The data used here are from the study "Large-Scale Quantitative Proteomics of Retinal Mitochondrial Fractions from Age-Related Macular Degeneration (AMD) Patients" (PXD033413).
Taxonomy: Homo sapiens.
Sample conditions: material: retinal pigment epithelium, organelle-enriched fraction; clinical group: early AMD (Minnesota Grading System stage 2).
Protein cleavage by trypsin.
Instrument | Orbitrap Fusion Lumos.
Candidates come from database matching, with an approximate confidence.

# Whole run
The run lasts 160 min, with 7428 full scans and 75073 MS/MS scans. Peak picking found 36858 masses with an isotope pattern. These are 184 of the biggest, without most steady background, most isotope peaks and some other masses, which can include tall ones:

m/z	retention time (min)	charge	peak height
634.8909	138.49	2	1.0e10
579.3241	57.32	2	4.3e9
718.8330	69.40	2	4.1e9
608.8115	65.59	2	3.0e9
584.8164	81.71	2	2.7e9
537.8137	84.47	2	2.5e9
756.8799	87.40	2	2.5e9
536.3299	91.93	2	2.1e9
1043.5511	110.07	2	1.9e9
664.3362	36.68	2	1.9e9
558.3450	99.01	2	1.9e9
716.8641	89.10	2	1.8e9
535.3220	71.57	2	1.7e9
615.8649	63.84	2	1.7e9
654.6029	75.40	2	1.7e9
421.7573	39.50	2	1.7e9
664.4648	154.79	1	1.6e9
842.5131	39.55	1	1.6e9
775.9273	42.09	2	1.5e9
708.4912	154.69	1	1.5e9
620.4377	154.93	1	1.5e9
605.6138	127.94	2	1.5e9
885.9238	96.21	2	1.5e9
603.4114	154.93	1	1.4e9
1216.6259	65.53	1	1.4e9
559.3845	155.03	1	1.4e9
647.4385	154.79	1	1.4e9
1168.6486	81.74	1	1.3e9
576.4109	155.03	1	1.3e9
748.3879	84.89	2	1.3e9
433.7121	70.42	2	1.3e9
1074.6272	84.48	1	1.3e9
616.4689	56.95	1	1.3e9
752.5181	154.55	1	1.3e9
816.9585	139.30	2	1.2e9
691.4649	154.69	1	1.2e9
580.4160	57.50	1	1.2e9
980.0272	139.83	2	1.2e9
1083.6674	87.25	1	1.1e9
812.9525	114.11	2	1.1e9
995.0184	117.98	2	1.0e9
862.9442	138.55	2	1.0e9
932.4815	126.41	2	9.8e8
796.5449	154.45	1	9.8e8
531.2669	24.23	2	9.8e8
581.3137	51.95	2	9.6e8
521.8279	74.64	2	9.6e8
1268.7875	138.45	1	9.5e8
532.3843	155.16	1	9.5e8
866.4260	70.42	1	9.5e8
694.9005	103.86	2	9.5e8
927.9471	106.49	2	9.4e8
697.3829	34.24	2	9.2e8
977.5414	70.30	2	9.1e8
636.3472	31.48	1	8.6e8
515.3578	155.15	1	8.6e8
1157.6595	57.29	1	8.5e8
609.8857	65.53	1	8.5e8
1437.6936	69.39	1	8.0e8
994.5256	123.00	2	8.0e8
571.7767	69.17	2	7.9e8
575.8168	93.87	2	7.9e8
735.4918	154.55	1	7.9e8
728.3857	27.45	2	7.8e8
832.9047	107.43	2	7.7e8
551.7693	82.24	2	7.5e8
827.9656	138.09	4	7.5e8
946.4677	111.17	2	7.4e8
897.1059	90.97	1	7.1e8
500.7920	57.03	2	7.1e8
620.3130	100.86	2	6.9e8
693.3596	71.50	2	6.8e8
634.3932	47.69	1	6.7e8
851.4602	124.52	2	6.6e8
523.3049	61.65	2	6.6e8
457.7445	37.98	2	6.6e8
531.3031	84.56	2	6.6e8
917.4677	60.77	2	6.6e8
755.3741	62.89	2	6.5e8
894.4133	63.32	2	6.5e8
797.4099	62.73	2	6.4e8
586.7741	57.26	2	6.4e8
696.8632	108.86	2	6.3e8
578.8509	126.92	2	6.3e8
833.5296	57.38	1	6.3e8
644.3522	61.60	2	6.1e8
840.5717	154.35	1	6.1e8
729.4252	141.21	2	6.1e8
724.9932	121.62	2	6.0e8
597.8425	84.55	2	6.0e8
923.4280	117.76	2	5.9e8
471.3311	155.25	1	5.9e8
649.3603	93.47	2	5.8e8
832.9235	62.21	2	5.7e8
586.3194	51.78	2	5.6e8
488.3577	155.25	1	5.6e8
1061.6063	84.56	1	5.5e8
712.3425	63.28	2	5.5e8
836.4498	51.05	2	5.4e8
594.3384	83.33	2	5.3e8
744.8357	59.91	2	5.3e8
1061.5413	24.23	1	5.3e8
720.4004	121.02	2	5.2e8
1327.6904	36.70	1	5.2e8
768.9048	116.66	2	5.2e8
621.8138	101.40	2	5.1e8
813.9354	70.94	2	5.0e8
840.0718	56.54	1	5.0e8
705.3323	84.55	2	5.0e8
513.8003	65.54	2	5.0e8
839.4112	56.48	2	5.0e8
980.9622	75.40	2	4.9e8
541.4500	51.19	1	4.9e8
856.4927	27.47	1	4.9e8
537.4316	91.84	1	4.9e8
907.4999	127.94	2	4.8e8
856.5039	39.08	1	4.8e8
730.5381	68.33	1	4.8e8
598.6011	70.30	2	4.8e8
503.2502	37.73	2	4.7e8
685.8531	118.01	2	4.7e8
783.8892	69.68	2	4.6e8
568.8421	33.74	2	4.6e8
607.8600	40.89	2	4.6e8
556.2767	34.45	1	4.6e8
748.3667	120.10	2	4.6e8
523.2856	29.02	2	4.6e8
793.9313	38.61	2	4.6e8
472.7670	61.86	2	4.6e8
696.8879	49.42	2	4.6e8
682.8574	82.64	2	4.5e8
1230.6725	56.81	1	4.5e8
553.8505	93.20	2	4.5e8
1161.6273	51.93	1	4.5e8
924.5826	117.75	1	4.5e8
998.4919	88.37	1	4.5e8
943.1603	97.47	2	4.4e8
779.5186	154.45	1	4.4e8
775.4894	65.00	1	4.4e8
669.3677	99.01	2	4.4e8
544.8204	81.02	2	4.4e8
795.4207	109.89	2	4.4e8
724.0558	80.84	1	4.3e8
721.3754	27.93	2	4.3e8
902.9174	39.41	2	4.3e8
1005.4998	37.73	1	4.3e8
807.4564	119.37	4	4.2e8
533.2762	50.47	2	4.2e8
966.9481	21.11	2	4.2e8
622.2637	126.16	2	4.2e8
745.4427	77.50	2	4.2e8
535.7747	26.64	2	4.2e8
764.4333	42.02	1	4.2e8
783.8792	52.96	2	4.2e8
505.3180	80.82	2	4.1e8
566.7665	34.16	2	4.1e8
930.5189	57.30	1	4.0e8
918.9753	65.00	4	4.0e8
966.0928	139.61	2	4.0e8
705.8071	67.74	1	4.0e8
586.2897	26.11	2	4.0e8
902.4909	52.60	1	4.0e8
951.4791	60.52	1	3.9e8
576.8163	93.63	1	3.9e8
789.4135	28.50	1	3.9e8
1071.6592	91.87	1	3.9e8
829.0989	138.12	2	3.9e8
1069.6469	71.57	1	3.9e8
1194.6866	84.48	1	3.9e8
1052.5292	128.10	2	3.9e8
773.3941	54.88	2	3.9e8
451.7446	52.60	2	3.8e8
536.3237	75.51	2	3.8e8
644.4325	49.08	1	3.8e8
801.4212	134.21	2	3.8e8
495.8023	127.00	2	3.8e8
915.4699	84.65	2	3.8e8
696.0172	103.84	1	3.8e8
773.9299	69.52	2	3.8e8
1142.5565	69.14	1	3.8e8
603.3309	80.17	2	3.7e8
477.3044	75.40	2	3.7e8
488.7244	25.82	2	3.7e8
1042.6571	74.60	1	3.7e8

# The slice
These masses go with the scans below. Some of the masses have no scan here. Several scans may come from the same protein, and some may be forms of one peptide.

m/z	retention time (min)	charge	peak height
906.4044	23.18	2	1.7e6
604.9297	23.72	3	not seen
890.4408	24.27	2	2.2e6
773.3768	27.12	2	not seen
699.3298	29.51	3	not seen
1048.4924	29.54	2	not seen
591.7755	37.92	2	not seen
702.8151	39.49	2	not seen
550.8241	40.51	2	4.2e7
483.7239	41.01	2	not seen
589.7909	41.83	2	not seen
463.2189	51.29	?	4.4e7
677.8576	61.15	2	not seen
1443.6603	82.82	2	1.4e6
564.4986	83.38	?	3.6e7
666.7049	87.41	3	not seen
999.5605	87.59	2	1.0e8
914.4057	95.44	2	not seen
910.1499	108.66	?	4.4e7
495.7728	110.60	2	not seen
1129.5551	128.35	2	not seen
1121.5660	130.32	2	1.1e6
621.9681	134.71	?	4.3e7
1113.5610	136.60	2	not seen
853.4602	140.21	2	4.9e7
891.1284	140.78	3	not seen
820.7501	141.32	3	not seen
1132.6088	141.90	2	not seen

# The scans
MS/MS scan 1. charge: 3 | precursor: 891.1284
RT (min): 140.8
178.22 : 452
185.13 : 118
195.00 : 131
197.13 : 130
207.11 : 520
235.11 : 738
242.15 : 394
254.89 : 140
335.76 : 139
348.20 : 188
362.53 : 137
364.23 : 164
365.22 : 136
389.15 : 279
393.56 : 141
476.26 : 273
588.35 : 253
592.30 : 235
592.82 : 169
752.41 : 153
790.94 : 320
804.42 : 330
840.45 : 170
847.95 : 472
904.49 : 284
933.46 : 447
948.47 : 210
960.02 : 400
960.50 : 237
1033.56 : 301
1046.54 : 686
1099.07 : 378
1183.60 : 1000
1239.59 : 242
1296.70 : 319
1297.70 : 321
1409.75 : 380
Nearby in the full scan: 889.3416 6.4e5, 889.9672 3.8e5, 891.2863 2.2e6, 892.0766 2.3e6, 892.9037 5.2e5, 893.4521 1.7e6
Explained peaks: none
Potential peptides: no confident match

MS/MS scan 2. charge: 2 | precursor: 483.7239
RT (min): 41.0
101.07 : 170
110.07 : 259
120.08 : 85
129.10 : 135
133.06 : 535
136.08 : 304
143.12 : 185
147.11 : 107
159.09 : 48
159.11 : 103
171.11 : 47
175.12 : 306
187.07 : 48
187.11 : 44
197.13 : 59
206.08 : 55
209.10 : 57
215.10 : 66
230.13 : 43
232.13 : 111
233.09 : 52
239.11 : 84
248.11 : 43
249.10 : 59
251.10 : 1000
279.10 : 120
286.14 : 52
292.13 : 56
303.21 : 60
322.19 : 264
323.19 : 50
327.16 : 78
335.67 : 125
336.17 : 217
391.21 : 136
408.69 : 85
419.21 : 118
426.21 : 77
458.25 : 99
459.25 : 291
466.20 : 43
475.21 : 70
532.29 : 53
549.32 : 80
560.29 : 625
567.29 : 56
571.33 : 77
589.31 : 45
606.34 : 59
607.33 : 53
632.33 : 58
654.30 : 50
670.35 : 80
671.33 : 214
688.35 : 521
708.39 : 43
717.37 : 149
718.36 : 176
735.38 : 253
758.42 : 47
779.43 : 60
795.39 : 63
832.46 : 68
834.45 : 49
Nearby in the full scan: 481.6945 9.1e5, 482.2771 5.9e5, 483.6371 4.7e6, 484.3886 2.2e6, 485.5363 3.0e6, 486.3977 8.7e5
Explained peaks: 101.07 is imm Q, 110.07 is imm H, 120.08 is imm F, 136.08 is imm Y, 175.12 is y1, 239.11 is int(TH), 251.10 is a2, 279.10 is b2, 292.13 is int(YQ), 322.19 is y2, 335.67 is y5-H2O 2+, 336.17 is y5-NH3 2+, 426.21 is y6 2+, 459.25 is y3, 475.21 is p-NH3 2+, 560.29 is y4, 670.35 is y5-H2O, 671.33 is y5-NH3, 688.35 is y5
Potential peptides: {"DYQTHFR": "99%"}
From: Transmembrane emp24 domain-containing protein 7 (TMED7, Q9Y3B3) (or a close relative)

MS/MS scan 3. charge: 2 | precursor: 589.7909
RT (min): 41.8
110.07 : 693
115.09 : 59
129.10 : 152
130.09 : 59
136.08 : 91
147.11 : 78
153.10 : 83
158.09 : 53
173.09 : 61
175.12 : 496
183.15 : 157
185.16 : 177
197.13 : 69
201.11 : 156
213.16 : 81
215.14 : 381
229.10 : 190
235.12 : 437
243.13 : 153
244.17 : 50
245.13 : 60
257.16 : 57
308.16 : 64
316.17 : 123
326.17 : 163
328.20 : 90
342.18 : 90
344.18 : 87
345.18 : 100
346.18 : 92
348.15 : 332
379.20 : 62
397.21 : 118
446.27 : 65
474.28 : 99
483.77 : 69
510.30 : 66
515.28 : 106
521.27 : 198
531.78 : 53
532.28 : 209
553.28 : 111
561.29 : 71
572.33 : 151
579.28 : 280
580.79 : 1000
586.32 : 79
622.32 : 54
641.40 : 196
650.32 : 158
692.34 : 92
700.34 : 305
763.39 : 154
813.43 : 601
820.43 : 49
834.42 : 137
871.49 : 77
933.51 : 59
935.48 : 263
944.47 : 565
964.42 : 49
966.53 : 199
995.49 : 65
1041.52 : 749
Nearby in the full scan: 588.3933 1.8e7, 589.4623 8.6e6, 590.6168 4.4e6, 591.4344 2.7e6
Explained peaks: 110.07 is imm H, 136.08 is imm Y, 158.09 is y1-NH3, 175.12 is y1, 201.11 is int(PM-CO), 229.10 is int(PM), 235.12 is b2, 245.13 is int(ML), 342.18 is int(PML), 348.15 is b3-H2O, 521.27 is y8 2+, 553.28 is y4, 580.79 is p-H2O 2+, 700.34 is y5, 813.43 is y6, 944.47 is y7, 1041.52 is y8
Potential peptides: {"HPMLFSYQR": "99%"}
From: Palmitoyl thioesterase CPT1C (CPT1C, Q8TCG5)

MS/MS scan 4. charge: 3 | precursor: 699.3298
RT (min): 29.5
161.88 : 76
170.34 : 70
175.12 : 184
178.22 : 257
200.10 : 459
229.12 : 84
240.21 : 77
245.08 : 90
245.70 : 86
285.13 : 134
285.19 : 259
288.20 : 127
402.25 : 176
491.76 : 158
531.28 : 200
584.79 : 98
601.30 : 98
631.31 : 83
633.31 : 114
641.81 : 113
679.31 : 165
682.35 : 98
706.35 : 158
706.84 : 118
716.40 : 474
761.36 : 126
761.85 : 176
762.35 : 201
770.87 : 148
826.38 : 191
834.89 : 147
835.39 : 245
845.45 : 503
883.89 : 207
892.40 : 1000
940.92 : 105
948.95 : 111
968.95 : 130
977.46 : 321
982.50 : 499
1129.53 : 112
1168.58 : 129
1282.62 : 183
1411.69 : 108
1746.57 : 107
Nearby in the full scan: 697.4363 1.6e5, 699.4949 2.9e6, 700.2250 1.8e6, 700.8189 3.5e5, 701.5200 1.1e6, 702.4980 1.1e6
Explained peaks: 175.12 is y1, 200.10 is b3, 229.12 is int(ID), 245.08 is int(DE), 288.20 is y2, 402.25 is y3, 491.76 is y8 2+, 531.28 is y4, 584.79 is y9 2+, 633.31 is y10-NH3 2+, 641.81 is y10 2+, 706.35 is y11 2+, 716.40 is y6, 761.36 is y12-H2O 2+, 761.85 is y12-NH3 2+, 762.35 is y12-NH3 2+ iso1, 826.38 is y13-NH3 2+, 834.89 is y13 2+, 835.39 is y13 2+ iso1, 845.45 is y7, 883.89 is y14-NH3 2+, 892.40 is y14 2+, 948.95 is y15 2+, 968.95 is y16-NH3 2+, 977.46 is y16 2+, 982.50 is y8, 1168.58 is y9, 1282.62 is y10, 1411.69 is y11
Potential peptides: {"AAGIDEQENWHEGKENIR": "99%"}
From: Cytosol aminopeptidase (LAP3, P28838)

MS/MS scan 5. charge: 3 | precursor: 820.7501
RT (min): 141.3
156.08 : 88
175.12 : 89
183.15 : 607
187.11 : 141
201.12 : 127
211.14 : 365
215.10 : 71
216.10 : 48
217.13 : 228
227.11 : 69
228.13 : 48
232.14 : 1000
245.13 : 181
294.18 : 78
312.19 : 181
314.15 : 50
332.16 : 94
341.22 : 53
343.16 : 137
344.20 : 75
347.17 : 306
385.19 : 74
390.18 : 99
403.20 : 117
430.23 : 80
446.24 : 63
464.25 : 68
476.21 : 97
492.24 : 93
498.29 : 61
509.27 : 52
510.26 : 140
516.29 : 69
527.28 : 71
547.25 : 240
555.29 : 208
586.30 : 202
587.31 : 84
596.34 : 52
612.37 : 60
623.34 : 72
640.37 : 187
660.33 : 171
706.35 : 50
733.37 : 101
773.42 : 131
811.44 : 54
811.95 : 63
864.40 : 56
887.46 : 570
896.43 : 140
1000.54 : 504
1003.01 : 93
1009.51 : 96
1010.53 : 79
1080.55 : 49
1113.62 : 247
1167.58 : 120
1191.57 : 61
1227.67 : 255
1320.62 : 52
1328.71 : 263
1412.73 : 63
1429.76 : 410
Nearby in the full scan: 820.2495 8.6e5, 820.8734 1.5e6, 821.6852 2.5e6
Explained peaks: 175.12 is y1, 187.11 is a2, 215.10 is b2, 232.14 is y2, 341.22 is int(VQI), 343.16 is b3, 344.20 is int(PFV), 555.29 is y5, 864.40 is y8, 887.46 is b16-NH3 2+, 1003.01 is y18 2+, 1010.53 is b9-NH3, 1191.57 is y11, 1320.62 is y12
Potential peptides: {"DVQIPFVVELEVLDGHDPEPGR": "90%"}
From: Peroxisomal succinyl-coenzyme A thioesterase (ACOT4, Q8N9L9)

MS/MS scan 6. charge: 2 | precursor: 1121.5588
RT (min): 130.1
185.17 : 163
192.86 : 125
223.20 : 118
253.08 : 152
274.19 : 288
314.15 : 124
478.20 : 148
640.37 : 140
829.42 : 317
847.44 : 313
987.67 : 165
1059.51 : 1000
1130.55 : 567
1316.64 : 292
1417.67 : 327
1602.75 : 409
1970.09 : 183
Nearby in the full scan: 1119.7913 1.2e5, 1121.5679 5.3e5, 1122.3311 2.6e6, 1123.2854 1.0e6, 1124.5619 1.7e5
Explained peaks: 185.17 is a2, 314.15 is int(QGQ), 640.37 is b6, 829.42 is y6-H2O, 847.44 is y6, 1059.51 is y8, 1130.55 is y9, 1316.64 is y10, 1417.67 is y11, 1602.75 is y13
Potential peptides: {"LVEGLQGQTWAPDW(ox)VEELR": "35%"}
From: 2-hydroxyacyl-CoA lyase 2 (ILVBL, A1L0T0), if the peptide is right

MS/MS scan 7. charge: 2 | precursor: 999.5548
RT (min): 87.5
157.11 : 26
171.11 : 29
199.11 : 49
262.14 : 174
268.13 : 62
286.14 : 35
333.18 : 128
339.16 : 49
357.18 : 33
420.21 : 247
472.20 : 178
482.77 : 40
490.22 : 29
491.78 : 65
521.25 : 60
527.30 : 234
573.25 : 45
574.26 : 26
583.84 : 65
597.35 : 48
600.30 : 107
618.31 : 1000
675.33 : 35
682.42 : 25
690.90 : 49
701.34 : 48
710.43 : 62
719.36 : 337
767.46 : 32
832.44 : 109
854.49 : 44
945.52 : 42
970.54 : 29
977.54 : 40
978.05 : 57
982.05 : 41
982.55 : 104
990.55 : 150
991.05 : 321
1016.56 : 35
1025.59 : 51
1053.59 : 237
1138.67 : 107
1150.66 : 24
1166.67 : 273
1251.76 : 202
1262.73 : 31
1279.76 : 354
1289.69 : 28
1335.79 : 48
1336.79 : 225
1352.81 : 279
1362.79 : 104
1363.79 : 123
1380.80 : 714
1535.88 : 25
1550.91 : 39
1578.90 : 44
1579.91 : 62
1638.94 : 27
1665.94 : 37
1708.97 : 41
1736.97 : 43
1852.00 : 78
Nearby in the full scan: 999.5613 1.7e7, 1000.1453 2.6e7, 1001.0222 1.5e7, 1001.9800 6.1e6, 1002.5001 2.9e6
Explained peaks: 171.11 is int(LG), 199.11 is int(TP), 262.14 is y2, 268.13 is int(PTS-H2O), 286.14 is int(PTS), 333.18 is y3, 357.18 is int(PTSA), 420.21 is y4, 472.20 is int(PTSAD), 482.77 is b9-H2O 2+, 491.78 is b9 2+, 521.25 is y5, 527.30 is b10 2+, 583.84 is b11 2+, 597.35 is b5, 600.30 is y6-H2O, 618.31 is y6, 690.90 is b13 2+, 701.34 is y7-H2O, 710.43 is b6, 719.36 is y7, 767.46 is b7, 832.44 is y8, 854.49 is b8, 945.52 is y9, 982.55 is b9, 990.55 is p-H2O 2+, 991.05 is p-NH3 2+, 1016.56 is y10, 1025.59 is a10, 1053.59 is b10, 1138.67 is a11, 1166.67 is b11, 1251.76 is a12, 1262.73 is b12-NH3, 1279.76 is b12, 1352.81 is a13, 1362.79 is b13-H2O, 1363.79 is b13-NH3, 1380.80 is b13, 1550.91 is a15, 1578.90 is b15, 1579.91 is b15 iso1, 1665.94 is b16, 1708.97 is a17, 1736.97 is b17, 1852.00 is b18
Potential peptides: {"RPLMVLGSQALLTPTSADK": "99%"}
From: 2-hydroxyacyl-CoA lyase 2 (ILVBL, A1L0T0)

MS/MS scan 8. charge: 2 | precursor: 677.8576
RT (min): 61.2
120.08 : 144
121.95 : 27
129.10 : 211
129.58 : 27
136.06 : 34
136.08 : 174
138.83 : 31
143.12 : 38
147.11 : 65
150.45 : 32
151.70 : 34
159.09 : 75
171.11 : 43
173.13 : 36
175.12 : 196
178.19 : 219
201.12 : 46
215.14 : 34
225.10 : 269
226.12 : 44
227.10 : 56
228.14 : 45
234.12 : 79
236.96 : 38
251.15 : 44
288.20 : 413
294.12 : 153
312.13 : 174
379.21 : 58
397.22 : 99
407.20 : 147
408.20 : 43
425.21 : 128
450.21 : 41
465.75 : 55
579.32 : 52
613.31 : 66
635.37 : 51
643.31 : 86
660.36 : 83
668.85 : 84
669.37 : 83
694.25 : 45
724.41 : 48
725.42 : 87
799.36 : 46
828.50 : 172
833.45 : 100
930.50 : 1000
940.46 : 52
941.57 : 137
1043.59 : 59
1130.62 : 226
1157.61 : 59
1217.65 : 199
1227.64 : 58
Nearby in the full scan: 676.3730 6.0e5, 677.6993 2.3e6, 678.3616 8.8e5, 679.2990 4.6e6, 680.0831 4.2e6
Explained peaks: 136.08 is imm Y, 143.12 is int(LG-CO), 171.11 is int(LG), 173.13 is int(SI-CO), 175.12 is y1, 201.12 is int(SI), 225.10 is b2, 288.20 is y2, 294.12 is b3-H2O, 312.13 is b3, 397.22 is a4, 407.20 is b4-H2O, 425.21 is b4, 465.75 is y8 2+, 668.85 is p-H2O 2+, 833.45 is y7, 930.50 is y8, 1043.59 is y9, 1130.62 is y10, 1217.65 is y11
Potential peptides: {"HSSIPPLGYDLR": "99%"}
From: Peroxisomal succinyl-coenzyme A thioesterase (ACOT4, Q8N9L9)

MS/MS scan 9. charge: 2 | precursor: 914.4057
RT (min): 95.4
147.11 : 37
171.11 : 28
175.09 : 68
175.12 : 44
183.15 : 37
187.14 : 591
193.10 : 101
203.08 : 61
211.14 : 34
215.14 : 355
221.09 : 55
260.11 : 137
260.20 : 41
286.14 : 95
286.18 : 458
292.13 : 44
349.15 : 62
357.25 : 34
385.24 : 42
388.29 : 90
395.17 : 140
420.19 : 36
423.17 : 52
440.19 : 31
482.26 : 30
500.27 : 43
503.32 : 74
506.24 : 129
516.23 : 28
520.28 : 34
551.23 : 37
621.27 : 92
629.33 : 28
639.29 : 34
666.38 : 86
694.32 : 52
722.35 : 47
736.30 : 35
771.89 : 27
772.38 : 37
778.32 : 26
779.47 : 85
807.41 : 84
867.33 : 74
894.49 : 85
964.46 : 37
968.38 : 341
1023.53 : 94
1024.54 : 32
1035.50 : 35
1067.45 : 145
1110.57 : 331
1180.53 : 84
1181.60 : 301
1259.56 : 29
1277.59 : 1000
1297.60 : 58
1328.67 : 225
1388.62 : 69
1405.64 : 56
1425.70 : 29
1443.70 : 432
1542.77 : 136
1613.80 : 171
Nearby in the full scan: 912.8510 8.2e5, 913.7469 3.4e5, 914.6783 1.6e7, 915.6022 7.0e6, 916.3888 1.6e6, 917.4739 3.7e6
Explained peaks: 175.09 is a2, 175.12 is y1, 203.08 is b2, 260.11 is b3, 349.15 is int(GYQ), 395.17 is a4, 423.17 is b4, 506.24 is y4, 551.23 is b5, 621.27 is y5, 639.29 is y11 2+, 694.32 is y12-H2O 2+, 736.30 is y6, 867.33 is y7, 968.38 is y8, 1067.45 is y9, 1180.53 is y10, 1259.56 is y11-H2O, 1277.59 is y11, 1388.62 is y12-NH3, 1405.64 is y12
Potential peptides: {"AMGYQPLVTMDDAMER": "99%"}
From: Sterol-4-alpha-carboxylate 3-dehydrogenase, decarboxylating (NSDHL, Q15738)
Apparently also in the isolation window: TIAVDFASEDIYDKIK (2+), giving 147.11 is y1, 215.14 is b2, 260.20 is y2, 286.18 is b3, 385.24 is b4, 388.29 is y3, 500.27 is b5, 503.32 is y4, 666.38 is y5, 779.47 is y6, 894.49 is y7, 1023.53 is y8, 1110.57 is y9, 1181.60 is y10, 1328.67 is y11, 1443.70 is y12, 1542.77 is y13, 1613.80 is y14

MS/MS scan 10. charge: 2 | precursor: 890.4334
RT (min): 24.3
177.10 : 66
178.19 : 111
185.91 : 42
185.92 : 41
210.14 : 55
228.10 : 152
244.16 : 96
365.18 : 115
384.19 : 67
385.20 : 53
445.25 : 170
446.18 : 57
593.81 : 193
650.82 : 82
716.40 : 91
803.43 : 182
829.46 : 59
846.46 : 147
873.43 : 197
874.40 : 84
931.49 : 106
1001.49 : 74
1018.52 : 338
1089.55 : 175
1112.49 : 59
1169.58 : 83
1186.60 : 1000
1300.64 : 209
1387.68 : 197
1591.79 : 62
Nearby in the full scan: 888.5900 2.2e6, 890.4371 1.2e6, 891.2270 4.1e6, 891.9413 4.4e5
Explained peaks: 228.10 is b3-H2O, 244.16 is y2, 593.81 is y11 2+, 650.82 is y12 2+, 716.40 is y6, 803.43 is y7, 931.49 is y8, 1001.49 is y9-NH3, 1018.52 is y9, 1089.55 is y10, 1169.58 is y11-NH3, 1186.60 is y11, 1300.64 is y12, 1387.68 is y13, 1591.79 is y15
Potential peptides: {"STGFSNPASQSTSQRPK": "99%"}
From: Coiled-coil domain-containing protein 28A (CCDC28A, Q8IWP9)

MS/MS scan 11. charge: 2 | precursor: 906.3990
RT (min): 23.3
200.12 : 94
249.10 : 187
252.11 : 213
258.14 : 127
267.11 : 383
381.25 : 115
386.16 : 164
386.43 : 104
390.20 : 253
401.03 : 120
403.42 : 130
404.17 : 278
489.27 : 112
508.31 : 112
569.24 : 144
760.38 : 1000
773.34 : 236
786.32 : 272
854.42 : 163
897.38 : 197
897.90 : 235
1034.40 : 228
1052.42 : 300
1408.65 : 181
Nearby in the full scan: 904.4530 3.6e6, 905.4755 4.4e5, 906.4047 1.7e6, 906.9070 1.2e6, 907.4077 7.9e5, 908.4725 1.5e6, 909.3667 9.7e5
Explained peaks: 249.10 is b2-H2O, 252.11 is int(HN), 258.14 is y2-H2O, 267.11 is b2, 386.16 is b3-H2O, 390.20 is y3, 404.17 is b3, 489.27 is y4, 760.38 is y7, 773.34 is y14 2+, 897.38 is p-H2O 2+, 897.90 is p-NH3 2+, 1034.40 is b9-H2O, 1052.42 is b9, 1408.65 is y13
Potential peptides: {"EHHNGNFTDPSSVNEK": "90%"}
From: Vacuole membrane protein 1 (VMP1, Q96GC9)

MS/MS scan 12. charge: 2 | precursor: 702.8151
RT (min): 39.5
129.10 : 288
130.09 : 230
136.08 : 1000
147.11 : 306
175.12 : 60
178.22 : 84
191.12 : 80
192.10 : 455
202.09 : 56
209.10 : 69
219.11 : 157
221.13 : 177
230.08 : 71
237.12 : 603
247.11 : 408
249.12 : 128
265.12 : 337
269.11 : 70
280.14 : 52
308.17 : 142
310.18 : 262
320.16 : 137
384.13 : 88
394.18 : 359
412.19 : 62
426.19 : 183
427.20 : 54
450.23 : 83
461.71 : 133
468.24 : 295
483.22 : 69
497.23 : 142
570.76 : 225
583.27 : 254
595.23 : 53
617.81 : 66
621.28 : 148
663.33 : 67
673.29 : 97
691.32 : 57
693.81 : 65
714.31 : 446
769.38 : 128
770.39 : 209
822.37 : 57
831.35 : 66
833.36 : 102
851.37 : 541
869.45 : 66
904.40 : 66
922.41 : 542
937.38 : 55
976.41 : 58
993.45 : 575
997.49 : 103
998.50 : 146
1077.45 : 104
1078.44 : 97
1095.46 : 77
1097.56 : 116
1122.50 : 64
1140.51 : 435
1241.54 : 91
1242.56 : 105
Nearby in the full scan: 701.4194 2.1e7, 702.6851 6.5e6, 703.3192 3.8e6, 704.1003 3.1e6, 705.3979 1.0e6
Explained peaks: 129.10 is y1-H2O, 130.09 is y1-NH3, 136.08 is imm Y, 147.11 is y1, 191.12 is int(FA-CO), 209.10 is int(AH), 219.11 is int(FA), 221.13 is int(TF-CO), 237.12 is a2, 247.11 is b2-H2O, 249.12 is int(TF), 265.12 is b2, 269.11 is int(HM), 280.14 is int(AAH), 310.18 is y2, 320.16 is int(TFA), 384.13 is int(HMD), 394.18 is b3-H2O, 412.19 is b3, 426.19 is y7 2+, 450.23 is y4-H2O, 461.71 is y8 2+, 468.24 is y4, 483.22 is b4, 497.23 is y9 2+, 570.76 is y10 2+, 583.27 is y5, 621.28 is y11 2+, 663.33 is a6, 691.32 is b6, 693.81 is p-H2O 2+, 714.31 is y6, 833.36 is y7-H2O, 851.37 is y7, 904.40 is y8-H2O, 922.41 is y8, 937.38 is b8, 993.45 is y9, 1077.45 is b10-H2O, 1095.46 is b10, 1122.50 is y10-H2O, 1140.51 is y10
Potential peptides: {"YTFAAHMDGTYK": "99%"}
From: Transmembrane emp24 domain-containing protein 2 (TMED2, Q15363)

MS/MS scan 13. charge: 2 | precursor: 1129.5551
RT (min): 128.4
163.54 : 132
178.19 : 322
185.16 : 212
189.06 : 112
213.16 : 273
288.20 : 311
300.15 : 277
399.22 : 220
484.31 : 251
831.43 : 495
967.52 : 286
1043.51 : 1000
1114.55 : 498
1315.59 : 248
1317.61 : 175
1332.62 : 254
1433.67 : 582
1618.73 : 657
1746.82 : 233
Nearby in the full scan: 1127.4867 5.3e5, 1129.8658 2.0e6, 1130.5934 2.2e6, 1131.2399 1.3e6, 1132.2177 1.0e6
Explained peaks: 185.16 is a2, 213.16 is b2, 288.20 is y2, 300.15 is int(EGL), 399.22 is b4, 831.43 is y6, 1043.51 is y8, 1114.55 is y9, 1315.59 is y10-NH3, 1332.62 is y10, 1433.67 is y11, 1746.82 is y14
Potential peptides: {"LVEGLQGQTW(diox)APDWVEELR": "90%"}
From: 2-hydroxyacyl-CoA lyase 2 (ILVBL, A1L0T0)

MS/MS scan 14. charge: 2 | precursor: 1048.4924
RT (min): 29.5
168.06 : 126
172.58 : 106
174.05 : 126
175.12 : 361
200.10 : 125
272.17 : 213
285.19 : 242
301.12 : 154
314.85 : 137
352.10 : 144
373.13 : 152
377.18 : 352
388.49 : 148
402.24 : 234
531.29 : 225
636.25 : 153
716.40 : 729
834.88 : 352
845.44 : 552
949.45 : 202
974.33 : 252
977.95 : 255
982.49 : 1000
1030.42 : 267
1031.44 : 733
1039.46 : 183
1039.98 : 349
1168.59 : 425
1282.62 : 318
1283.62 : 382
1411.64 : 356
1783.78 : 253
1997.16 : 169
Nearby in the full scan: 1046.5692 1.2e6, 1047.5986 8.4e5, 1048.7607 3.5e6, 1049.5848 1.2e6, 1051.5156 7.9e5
The same neutral mass as scan 4, in a different charge state and at about the same time. Recurring here: that scan's y3, y4, y6, y7, y8, y9, y10 and y13 2+.
Explained peaks: 175.12 is y1, 200.10 is b3, 373.13 is int(DEQ), 402.24 is y3, 531.29 is y4, 716.40 is y6, 834.88 is y13 2+, 845.44 is y7, 982.49 is y8, 1039.98 is p-NH3 2+, 1168.59 is y9, 1282.62 is y10, 1283.62 is y10 iso1, 1783.78 is y14
Potential peptides: {"AAGIDEQENWHEGKENIR": "99%"}
From: Cytosol aminopeptidase (LAP3, P28838)

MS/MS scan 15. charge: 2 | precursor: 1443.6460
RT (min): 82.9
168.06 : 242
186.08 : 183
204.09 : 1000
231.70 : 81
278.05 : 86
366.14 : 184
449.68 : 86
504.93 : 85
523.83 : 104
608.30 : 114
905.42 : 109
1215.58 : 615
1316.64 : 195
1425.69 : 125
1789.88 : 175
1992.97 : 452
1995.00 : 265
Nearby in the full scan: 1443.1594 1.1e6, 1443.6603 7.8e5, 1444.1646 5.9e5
Explained peaks: 168.06 is ox HexNAc-2H2O, 186.08 is ox HexNAc-H2O, 204.09 is ox HexNAc, 366.14 is ox HexHexNAc, 608.30 is y10 2+, 905.42 is y7, 1215.58 is y10, 1316.64 is y11, 1789.88 is Y0, 1992.97 is Y1
Potential peptides: {"FLN(HexNAc3Hex3)VTPNVEVNVEC(cam)R picked at isotope +1": "90%"}
From: Sodium/potassium-transporting ATPase subunit beta-2 (ATP1B2, P14415)

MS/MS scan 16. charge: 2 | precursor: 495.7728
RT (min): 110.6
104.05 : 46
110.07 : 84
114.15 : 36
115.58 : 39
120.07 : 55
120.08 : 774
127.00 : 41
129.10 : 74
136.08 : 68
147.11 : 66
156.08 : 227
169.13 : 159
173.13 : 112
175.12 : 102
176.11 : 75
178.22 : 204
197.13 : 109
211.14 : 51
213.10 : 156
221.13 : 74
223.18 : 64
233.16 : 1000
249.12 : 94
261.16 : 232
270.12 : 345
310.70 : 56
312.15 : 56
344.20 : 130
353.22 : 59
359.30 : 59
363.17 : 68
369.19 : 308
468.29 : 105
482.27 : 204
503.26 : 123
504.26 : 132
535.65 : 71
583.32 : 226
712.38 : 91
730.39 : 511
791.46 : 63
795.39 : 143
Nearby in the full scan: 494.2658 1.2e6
Explained peaks: 110.07 is imm H, 120.08 is imm F, 156.08 is y1, 213.10 is y2, 221.13 is int(FT-CO), 233.16 is a2, 249.12 is int(FT), 261.16 is b2, 270.12 is y3, 369.19 is y4, 482.27 is y5, 583.32 is y6, 712.38 is y7-H2O, 730.39 is y7
Potential peptides: {"FIFTLVGGH": "99%"}
From: 2-hydroxyacyl-CoA lyase 2 (ILVBL, A1L0T0)

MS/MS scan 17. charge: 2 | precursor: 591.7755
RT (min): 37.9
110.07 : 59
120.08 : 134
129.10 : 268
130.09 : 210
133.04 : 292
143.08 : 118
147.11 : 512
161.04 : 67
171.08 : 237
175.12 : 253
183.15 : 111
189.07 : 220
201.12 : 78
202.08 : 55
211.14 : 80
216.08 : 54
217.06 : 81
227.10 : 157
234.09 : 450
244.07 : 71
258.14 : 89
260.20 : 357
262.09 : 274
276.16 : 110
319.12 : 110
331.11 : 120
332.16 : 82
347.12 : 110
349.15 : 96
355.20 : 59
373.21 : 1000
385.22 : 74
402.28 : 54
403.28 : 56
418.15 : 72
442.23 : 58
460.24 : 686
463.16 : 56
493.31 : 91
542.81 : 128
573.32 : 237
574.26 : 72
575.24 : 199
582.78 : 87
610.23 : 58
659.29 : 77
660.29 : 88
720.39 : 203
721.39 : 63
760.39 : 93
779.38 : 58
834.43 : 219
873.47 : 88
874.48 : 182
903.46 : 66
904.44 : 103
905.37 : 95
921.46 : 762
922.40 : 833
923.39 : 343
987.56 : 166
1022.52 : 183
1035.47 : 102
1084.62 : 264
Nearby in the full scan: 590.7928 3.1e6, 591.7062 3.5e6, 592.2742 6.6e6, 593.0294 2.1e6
Explained peaks: 120.08 is imm F, 129.10 is y1-H2O, 130.09 is y1-NH3, 133.04 is a1, 147.11 is y1, 201.12 is int(LS), 202.08 is int(SN), 227.10 is int(PE), 234.09 is a2, 244.07 is b2-H2O, 258.14 is y2-H2O, 262.09 is b2, 276.16 is y2, 331.11 is b3-H2O, 349.15 is int(SNF), 355.20 is y3-H2O, 373.21 is y3, 442.23 is y4-H2O, 460.24 is y4, 463.16 is b4, 573.32 is y5, 610.23 is b5, 720.39 is y6, 834.43 is y7, 903.46 is y8-H2O, 904.44 is y8-NH3, 921.46 is y8, 1022.52 is y9
Potential peptides: {"C(cam)TSNFLSPEK": "99%"}
From: Sortilin (SORT1, Q99523)

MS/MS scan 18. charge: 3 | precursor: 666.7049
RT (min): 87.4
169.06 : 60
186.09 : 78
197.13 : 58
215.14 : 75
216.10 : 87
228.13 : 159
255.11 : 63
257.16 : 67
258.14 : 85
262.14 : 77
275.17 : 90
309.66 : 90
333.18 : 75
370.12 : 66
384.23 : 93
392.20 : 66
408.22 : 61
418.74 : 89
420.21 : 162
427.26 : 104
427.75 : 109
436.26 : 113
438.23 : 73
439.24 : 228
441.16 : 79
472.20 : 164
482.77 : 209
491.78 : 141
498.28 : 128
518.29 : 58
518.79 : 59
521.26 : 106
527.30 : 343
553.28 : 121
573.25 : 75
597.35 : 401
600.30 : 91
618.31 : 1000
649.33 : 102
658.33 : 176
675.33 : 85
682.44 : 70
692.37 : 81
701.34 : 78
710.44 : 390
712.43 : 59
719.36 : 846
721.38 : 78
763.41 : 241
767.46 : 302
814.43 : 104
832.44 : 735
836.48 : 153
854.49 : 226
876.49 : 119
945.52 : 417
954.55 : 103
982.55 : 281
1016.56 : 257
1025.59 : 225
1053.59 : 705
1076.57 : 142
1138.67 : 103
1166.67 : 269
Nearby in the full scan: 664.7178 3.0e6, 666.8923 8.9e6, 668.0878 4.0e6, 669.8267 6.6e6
Same neutral mass as scan 7, at another charge and at about the same time. Recurring here: scan 7's y3, y4, y5, y6, y7, y8, y9 and y10.
Explained peaks: 197.13 is int(LT-H2O), 215.14 is int(LT), 216.10 is int(SQ), 258.14 is int(LGS), 262.14 is y2, 309.66 is y6 2+, 333.18 is y3, 384.23 is b7 2+, 418.74 is b8-H2O 2+, 420.21 is y4, 427.75 is b8 2+, 472.20 is int(PTSAD), 482.77 is b9-H2O 2+, 491.78 is b9 2+, 498.28 is b4, 518.29 is b10-H2O 2+, 518.79 is b10-H2O 2+ iso1, 521.26 is y5, 527.30 is b10 2+, 597.35 is b5, 600.30 is y6-H2O, 618.31 is y6, 682.44 is a6, 701.34 is y7-H2O, 710.44 is b6, 719.36 is y7, 767.46 is b7, 814.43 is y8-H2O, 832.44 is y8, 836.48 is b8-H2O, 854.49 is b8, 945.52 is y9, 982.55 is b9, 1016.56 is y10, 1025.59 is a10, 1053.59 is b10, 1138.67 is a11, 1166.67 is b11
Potential peptides: {"RPLMVLGSQALLTPTSADK": "99%"}
From: 2-hydroxyacyl-CoA lyase 2 (ILVBL, A1L0T0)

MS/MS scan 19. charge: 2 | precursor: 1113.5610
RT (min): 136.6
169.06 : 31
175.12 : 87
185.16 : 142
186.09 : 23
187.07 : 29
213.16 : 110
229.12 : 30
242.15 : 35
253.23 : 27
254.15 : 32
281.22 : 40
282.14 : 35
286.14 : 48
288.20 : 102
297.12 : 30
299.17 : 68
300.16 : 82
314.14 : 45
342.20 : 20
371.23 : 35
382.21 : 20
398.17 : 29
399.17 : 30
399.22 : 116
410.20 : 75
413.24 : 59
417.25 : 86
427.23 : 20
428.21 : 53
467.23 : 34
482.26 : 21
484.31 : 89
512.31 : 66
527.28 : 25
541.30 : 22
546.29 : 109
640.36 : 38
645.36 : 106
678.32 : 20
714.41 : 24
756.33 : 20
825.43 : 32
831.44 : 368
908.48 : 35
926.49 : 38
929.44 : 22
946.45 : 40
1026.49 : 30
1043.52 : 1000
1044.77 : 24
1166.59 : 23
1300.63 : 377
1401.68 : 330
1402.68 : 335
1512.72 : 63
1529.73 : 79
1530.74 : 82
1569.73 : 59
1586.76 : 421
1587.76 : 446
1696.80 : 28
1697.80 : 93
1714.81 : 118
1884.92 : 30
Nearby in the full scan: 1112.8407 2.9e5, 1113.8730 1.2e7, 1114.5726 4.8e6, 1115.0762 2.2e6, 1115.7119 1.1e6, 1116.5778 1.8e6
Relative to scan 13, the neutral mass is about 31.99 Da lighter. Shared peaks include that scan's b2, b4, y2, y6 and y8. Moved by the same mass: that scan's y10 to 1300.63, y11 to 1401.68, y14 to 1714.81.
Explained peaks: 169.06 is int(EG-H2O), 175.12 is y1, 185.16 is a2, 186.09 is int(QG), 187.07 is int(EG), 213.16 is b2, 229.12 is int(VE), 242.15 is int(LQ), 282.14 is int(EGL-H2O), 286.14 is int(VEG), 288.20 is y2, 299.17 is int(GLQ), 300.16 is int(EGL), 314.14 is int(QGQ), 342.20 is b3, 371.23 is a4, 399.17 is int(PDW), 399.22 is b4, 417.25 is y3, 427.23 is int(LQGQ), 428.21 is int(EGLQ), 484.31 is a5, 512.31 is b5, 546.29 is y4, 640.36 is b6, 645.36 is y5, 831.44 is y6, 908.48 is b9-H2O, 926.49 is b9, 929.44 is y7-NH3, 946.45 is y7, 1026.49 is y8-NH3, 1043.52 is y8, 1300.63 is y10, 1401.68 is y11, 1402.68 is y11 iso1, 1512.72 is y12-NH3, 1529.73 is y12, 1530.74 is y12 iso1, 1569.73 is y13-NH3, 1586.76 is y13, 1587.76 is y13 iso1, 1696.80 is y14-H2O, 1697.80 is y14-NH3, 1714.81 is y14, 1884.92 is y16
Potential peptides: {"LVEGLQGQTWAPDWVEELR": "99%"}
From: 2-hydroxyacyl-CoA lyase 2 (ILVBL, A1L0T0)

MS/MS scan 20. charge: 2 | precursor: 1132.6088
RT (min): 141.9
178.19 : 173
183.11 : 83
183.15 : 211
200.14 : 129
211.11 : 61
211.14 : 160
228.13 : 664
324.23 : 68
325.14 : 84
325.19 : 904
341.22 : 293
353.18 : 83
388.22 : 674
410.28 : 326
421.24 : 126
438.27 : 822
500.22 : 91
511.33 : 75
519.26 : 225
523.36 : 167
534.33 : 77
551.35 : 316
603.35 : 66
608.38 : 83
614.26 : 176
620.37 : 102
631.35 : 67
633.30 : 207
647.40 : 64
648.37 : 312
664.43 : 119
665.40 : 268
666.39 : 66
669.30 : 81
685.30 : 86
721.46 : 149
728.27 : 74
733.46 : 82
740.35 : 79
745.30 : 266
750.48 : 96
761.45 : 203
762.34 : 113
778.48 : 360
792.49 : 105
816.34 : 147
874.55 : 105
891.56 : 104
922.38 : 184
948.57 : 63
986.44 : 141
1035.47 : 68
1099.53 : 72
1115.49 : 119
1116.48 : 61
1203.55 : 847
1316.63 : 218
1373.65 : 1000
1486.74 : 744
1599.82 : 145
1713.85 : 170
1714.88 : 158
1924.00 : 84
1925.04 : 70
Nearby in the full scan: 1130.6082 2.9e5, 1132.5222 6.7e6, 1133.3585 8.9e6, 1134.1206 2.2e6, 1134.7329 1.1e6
Explained peaks: 183.15 is int(LP-CO), 200.14 is a2, 211.11 is b2-NH3, 211.14 is int(LP), 228.13 is b2, 324.23 is int(LPI), 325.19 is int(NLP), 341.22 is b3, 388.22 is y4, 410.28 is a4, 421.24 is b4-NH3, 438.27 is b4, 500.22 is int(PLC(cam)E), 519.26 is y5, 523.36 is a5, 534.33 is b5-NH3, 551.35 is b5, 608.38 is int(PINIIG), 614.26 is int(PLC(cam)EN), 633.30 is y6, 648.37 is b6-NH3, 665.40 is b6, 745.30 is int(PLC(cam)ENM), 750.48 is a7, 761.45 is b7-NH3, 762.34 is y7, 778.48 is b7, 874.55 is b8-NH3, 891.56 is b8, 922.38 is y8, 1115.49 is y10-NH3, 1203.55 is y11, 1316.63 is y12, 1373.65 is y13, 1486.74 is y14, 1599.82 is y15, 1713.85 is y16, 1924.00 is y18
Potential peptides: {"LNLPINIIGLAPLC(cam)ENMPSGK": "99%"}
From: Cytosol aminopeptidase (LAP3, P28838)

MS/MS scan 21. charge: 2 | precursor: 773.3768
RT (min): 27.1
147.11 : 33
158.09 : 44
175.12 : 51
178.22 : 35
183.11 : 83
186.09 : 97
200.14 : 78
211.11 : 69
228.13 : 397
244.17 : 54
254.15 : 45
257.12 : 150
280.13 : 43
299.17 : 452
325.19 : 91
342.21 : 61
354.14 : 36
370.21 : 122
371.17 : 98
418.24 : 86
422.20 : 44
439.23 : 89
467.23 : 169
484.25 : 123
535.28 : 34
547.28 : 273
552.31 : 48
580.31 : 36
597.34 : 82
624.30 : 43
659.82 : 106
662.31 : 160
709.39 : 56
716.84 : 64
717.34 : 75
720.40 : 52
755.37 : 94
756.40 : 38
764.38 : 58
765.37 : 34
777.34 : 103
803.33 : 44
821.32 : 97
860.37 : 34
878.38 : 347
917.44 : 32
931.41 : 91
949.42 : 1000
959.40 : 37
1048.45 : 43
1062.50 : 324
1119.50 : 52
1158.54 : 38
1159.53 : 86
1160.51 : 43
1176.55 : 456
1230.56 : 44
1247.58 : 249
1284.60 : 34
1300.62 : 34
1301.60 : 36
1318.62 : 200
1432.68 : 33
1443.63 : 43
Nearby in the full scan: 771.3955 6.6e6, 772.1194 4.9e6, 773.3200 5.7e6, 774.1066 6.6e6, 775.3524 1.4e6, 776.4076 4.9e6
Explained peaks: 147.11 is y1, 158.09 is int(NA-CO), 186.09 is int(NA), 200.14 is a2, 211.11 is b2-NH3, 228.13 is b2, 257.12 is int(NAA), 299.17 is b3, 342.21 is a4, 370.21 is b4, 371.17 is int(NAAN), 418.24 is y3, 467.23 is b5-NH3, 484.25 is b5, 547.28 is y4, 580.31 is b6-NH3, 597.34 is b6, 624.30 is y11 2+, 659.82 is y12 2+, 662.31 is y5, 716.84 is y13 2+, 717.34 is y13 2+ iso1, 764.38 is p-H2O 2+, 777.34 is y6, 860.37 is y7-H2O, 878.38 is y7, 931.41 is y8-H2O, 949.42 is y8, 1062.50 is y9, 1158.54 is y10-H2O, 1159.53 is y10-NH3, 1176.55 is y10, 1230.56 is y11-NH3, 1247.58 is y11, 1300.62 is y12-H2O, 1301.60 is y12-NH3, 1318.62 is y12, 1432.68 is y13
Potential peptides: {"INAANIATDDERDK": "99%"}
From: Sodium/potassium-transporting ATPase subunit beta-2 (ATP1B2, P14415)

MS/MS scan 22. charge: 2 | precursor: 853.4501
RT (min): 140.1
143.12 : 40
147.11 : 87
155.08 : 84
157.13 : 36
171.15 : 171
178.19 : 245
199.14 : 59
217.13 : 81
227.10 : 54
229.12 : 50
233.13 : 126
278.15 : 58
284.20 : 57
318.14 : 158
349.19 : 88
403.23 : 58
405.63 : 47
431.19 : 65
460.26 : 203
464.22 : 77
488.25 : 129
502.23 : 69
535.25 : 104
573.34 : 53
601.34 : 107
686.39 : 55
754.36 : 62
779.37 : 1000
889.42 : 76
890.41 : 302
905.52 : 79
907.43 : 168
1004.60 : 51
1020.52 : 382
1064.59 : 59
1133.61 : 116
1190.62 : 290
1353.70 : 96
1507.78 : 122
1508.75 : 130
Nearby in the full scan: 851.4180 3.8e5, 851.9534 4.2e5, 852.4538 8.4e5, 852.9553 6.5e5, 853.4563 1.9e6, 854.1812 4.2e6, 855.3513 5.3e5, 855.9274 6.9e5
Explained peaks: 147.11 is y1, 155.08 is int(GP), 171.15 is a2, 199.14 is b2, 278.15 is y2, 284.20 is int(GLL), 318.14 is int(GPY), 349.19 is y3, 431.19 is int(PFAD), 464.22 is y4, 502.23 is int(PFADA), 535.25 is y5, 686.39 is b7, 779.37 is y7, 889.42 is y8-H2O, 890.41 is y8-NH3, 907.43 is y8, 1020.52 is y9, 1133.61 is y10, 1190.62 is y11
Potential peptides: {"VVGPYGLLQPFADAMK": "99%"}
From: NADH-ubiquinone oxidoreductase chain 1 (MT-ND1, P03886)

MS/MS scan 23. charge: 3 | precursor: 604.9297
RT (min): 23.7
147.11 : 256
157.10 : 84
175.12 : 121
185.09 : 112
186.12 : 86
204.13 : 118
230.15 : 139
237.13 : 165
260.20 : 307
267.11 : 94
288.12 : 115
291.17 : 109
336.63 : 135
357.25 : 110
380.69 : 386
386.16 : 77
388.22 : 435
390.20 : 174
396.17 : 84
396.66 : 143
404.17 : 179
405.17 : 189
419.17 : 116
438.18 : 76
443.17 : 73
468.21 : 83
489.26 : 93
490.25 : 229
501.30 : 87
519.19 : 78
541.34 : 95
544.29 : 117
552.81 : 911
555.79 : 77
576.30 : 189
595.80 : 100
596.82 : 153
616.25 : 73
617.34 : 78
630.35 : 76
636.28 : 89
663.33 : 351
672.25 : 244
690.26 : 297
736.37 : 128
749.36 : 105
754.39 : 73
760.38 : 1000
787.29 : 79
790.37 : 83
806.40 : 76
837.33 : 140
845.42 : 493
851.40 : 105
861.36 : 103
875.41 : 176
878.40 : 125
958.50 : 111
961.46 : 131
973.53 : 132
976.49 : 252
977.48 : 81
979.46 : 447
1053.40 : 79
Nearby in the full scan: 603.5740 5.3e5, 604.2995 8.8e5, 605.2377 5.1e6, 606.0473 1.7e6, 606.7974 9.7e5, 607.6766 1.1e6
Relative to scan 11, this peptide measures about 0.98 Da heavier. Recurring here: scan 11's b2, b3, y3, y4 and y7. Moved by the same mass: scan 11's b9 to 1053.40.
Explained peaks: 147.11 is y1, 267.11 is b2, 336.63 is b6-H2O 2+, 380.69 is y7 2+, 386.16 is b3-H2O, 390.20 is y3, 404.17 is b3, 419.17 is b7 2+, 489.26 is y4, 519.19 is b4, 576.30 is y5, 663.33 is y6, 672.25 is b6-H2O, 690.26 is b6, 760.38 is y7, 837.33 is b7, 875.41 is y8, 1053.40 is b9
Potential peptides: {"EHHN(deam)GNFTDPSSVNEK": "85%", "EHHNGN(deam)FTDPSSVNEK": "10%"}
The fragments leave the site open.
From: Vacuole membrane protein 1 (VMP1, Q96GC9)

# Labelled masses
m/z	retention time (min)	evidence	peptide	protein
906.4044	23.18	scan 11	EHHNGNFTDPSSVNEK	VMP1
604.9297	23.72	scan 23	EHHN(deam)GNFTDPSSVNEK (site uncertain)	VMP1
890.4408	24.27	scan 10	STGFSNPASQSTSQRPK	CCDC28A
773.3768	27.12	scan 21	INAANIATDDERDK	ATP1B2
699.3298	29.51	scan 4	AAGIDEQENWHEGKENIR	LAP3
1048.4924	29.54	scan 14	AAGIDEQENWHEGKENIR	LAP3
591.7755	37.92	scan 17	C(cam)TSNFLSPEK	SORT1
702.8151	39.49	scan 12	YTFAAHMDGTYK	TMED2
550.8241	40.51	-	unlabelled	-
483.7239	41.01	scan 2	DYQTHFR	TMED7 (or a close relative)
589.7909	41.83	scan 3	HPMLFSYQR	CPT1C
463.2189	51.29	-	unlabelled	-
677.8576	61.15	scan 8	HSSIPPLGYDLR	ACOT4
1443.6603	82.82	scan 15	FLN(HexNAc3Hex3)VTPNVEVNVEC(cam)R picked at isotope +1	ATP1B2
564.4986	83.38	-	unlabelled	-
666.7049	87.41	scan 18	RPLMVLGSQALLTPTSADK	ILVBL
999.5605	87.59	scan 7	RPLMVLGSQALLTPTSADK	ILVBL
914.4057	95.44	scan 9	AMGYQPLVTMDDAMER	NSDHL
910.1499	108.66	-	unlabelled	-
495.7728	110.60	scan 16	FIFTLVGGH	ILVBL
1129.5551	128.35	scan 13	LVEGLQGQTW(diox)APDWVEELR	ILVBL
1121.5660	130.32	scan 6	LVEGLQGQTWAPDW(ox)VEELR (only a guess)	ILVBL, if the peptide is right
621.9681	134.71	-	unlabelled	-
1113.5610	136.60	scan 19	LVEGLQGQTWAPDWVEELR	ILVBL
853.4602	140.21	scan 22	VVGPYGLLQPFADAMK	MT-ND1
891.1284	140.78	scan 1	unlabelled	-
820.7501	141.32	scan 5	DVQIPFVVELEVLDGHDPEPGR	ACOT4
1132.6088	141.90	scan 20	LNLPINIIGLAPLC(cam)ENMPSGK	LAP3

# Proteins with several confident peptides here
- Scans 4, 14 and 20: 2 peptides of Cytosol aminopeptidase (LAP3, P28838). These scans cover residues 105-122 and 322-342 of its 519 residues.
- Scans 5 and 8: 2 peptides of Peroxisomal succinyl-coenzyme A thioesterase (ACOT4, Q8N9L9). These scans cover residues 97-118 and 269-280 of its 421 residues.
- Scans 7, 13, 16, 18 and 19: 3 peptides of 2-hydroxyacyl-CoA lyase 2 (ILVBL, A1L0T0). These scans cover residues 69-77, 285-303 and 405-423 of its 632 residues. Scan 6 may belong here too.
- Scans 15 and 21: 2 peptides of Sodium/potassium-transporting ATPase subunit beta-2 (ATP1B2, P14415). These scans cover residues 248-276 of its 290 residues.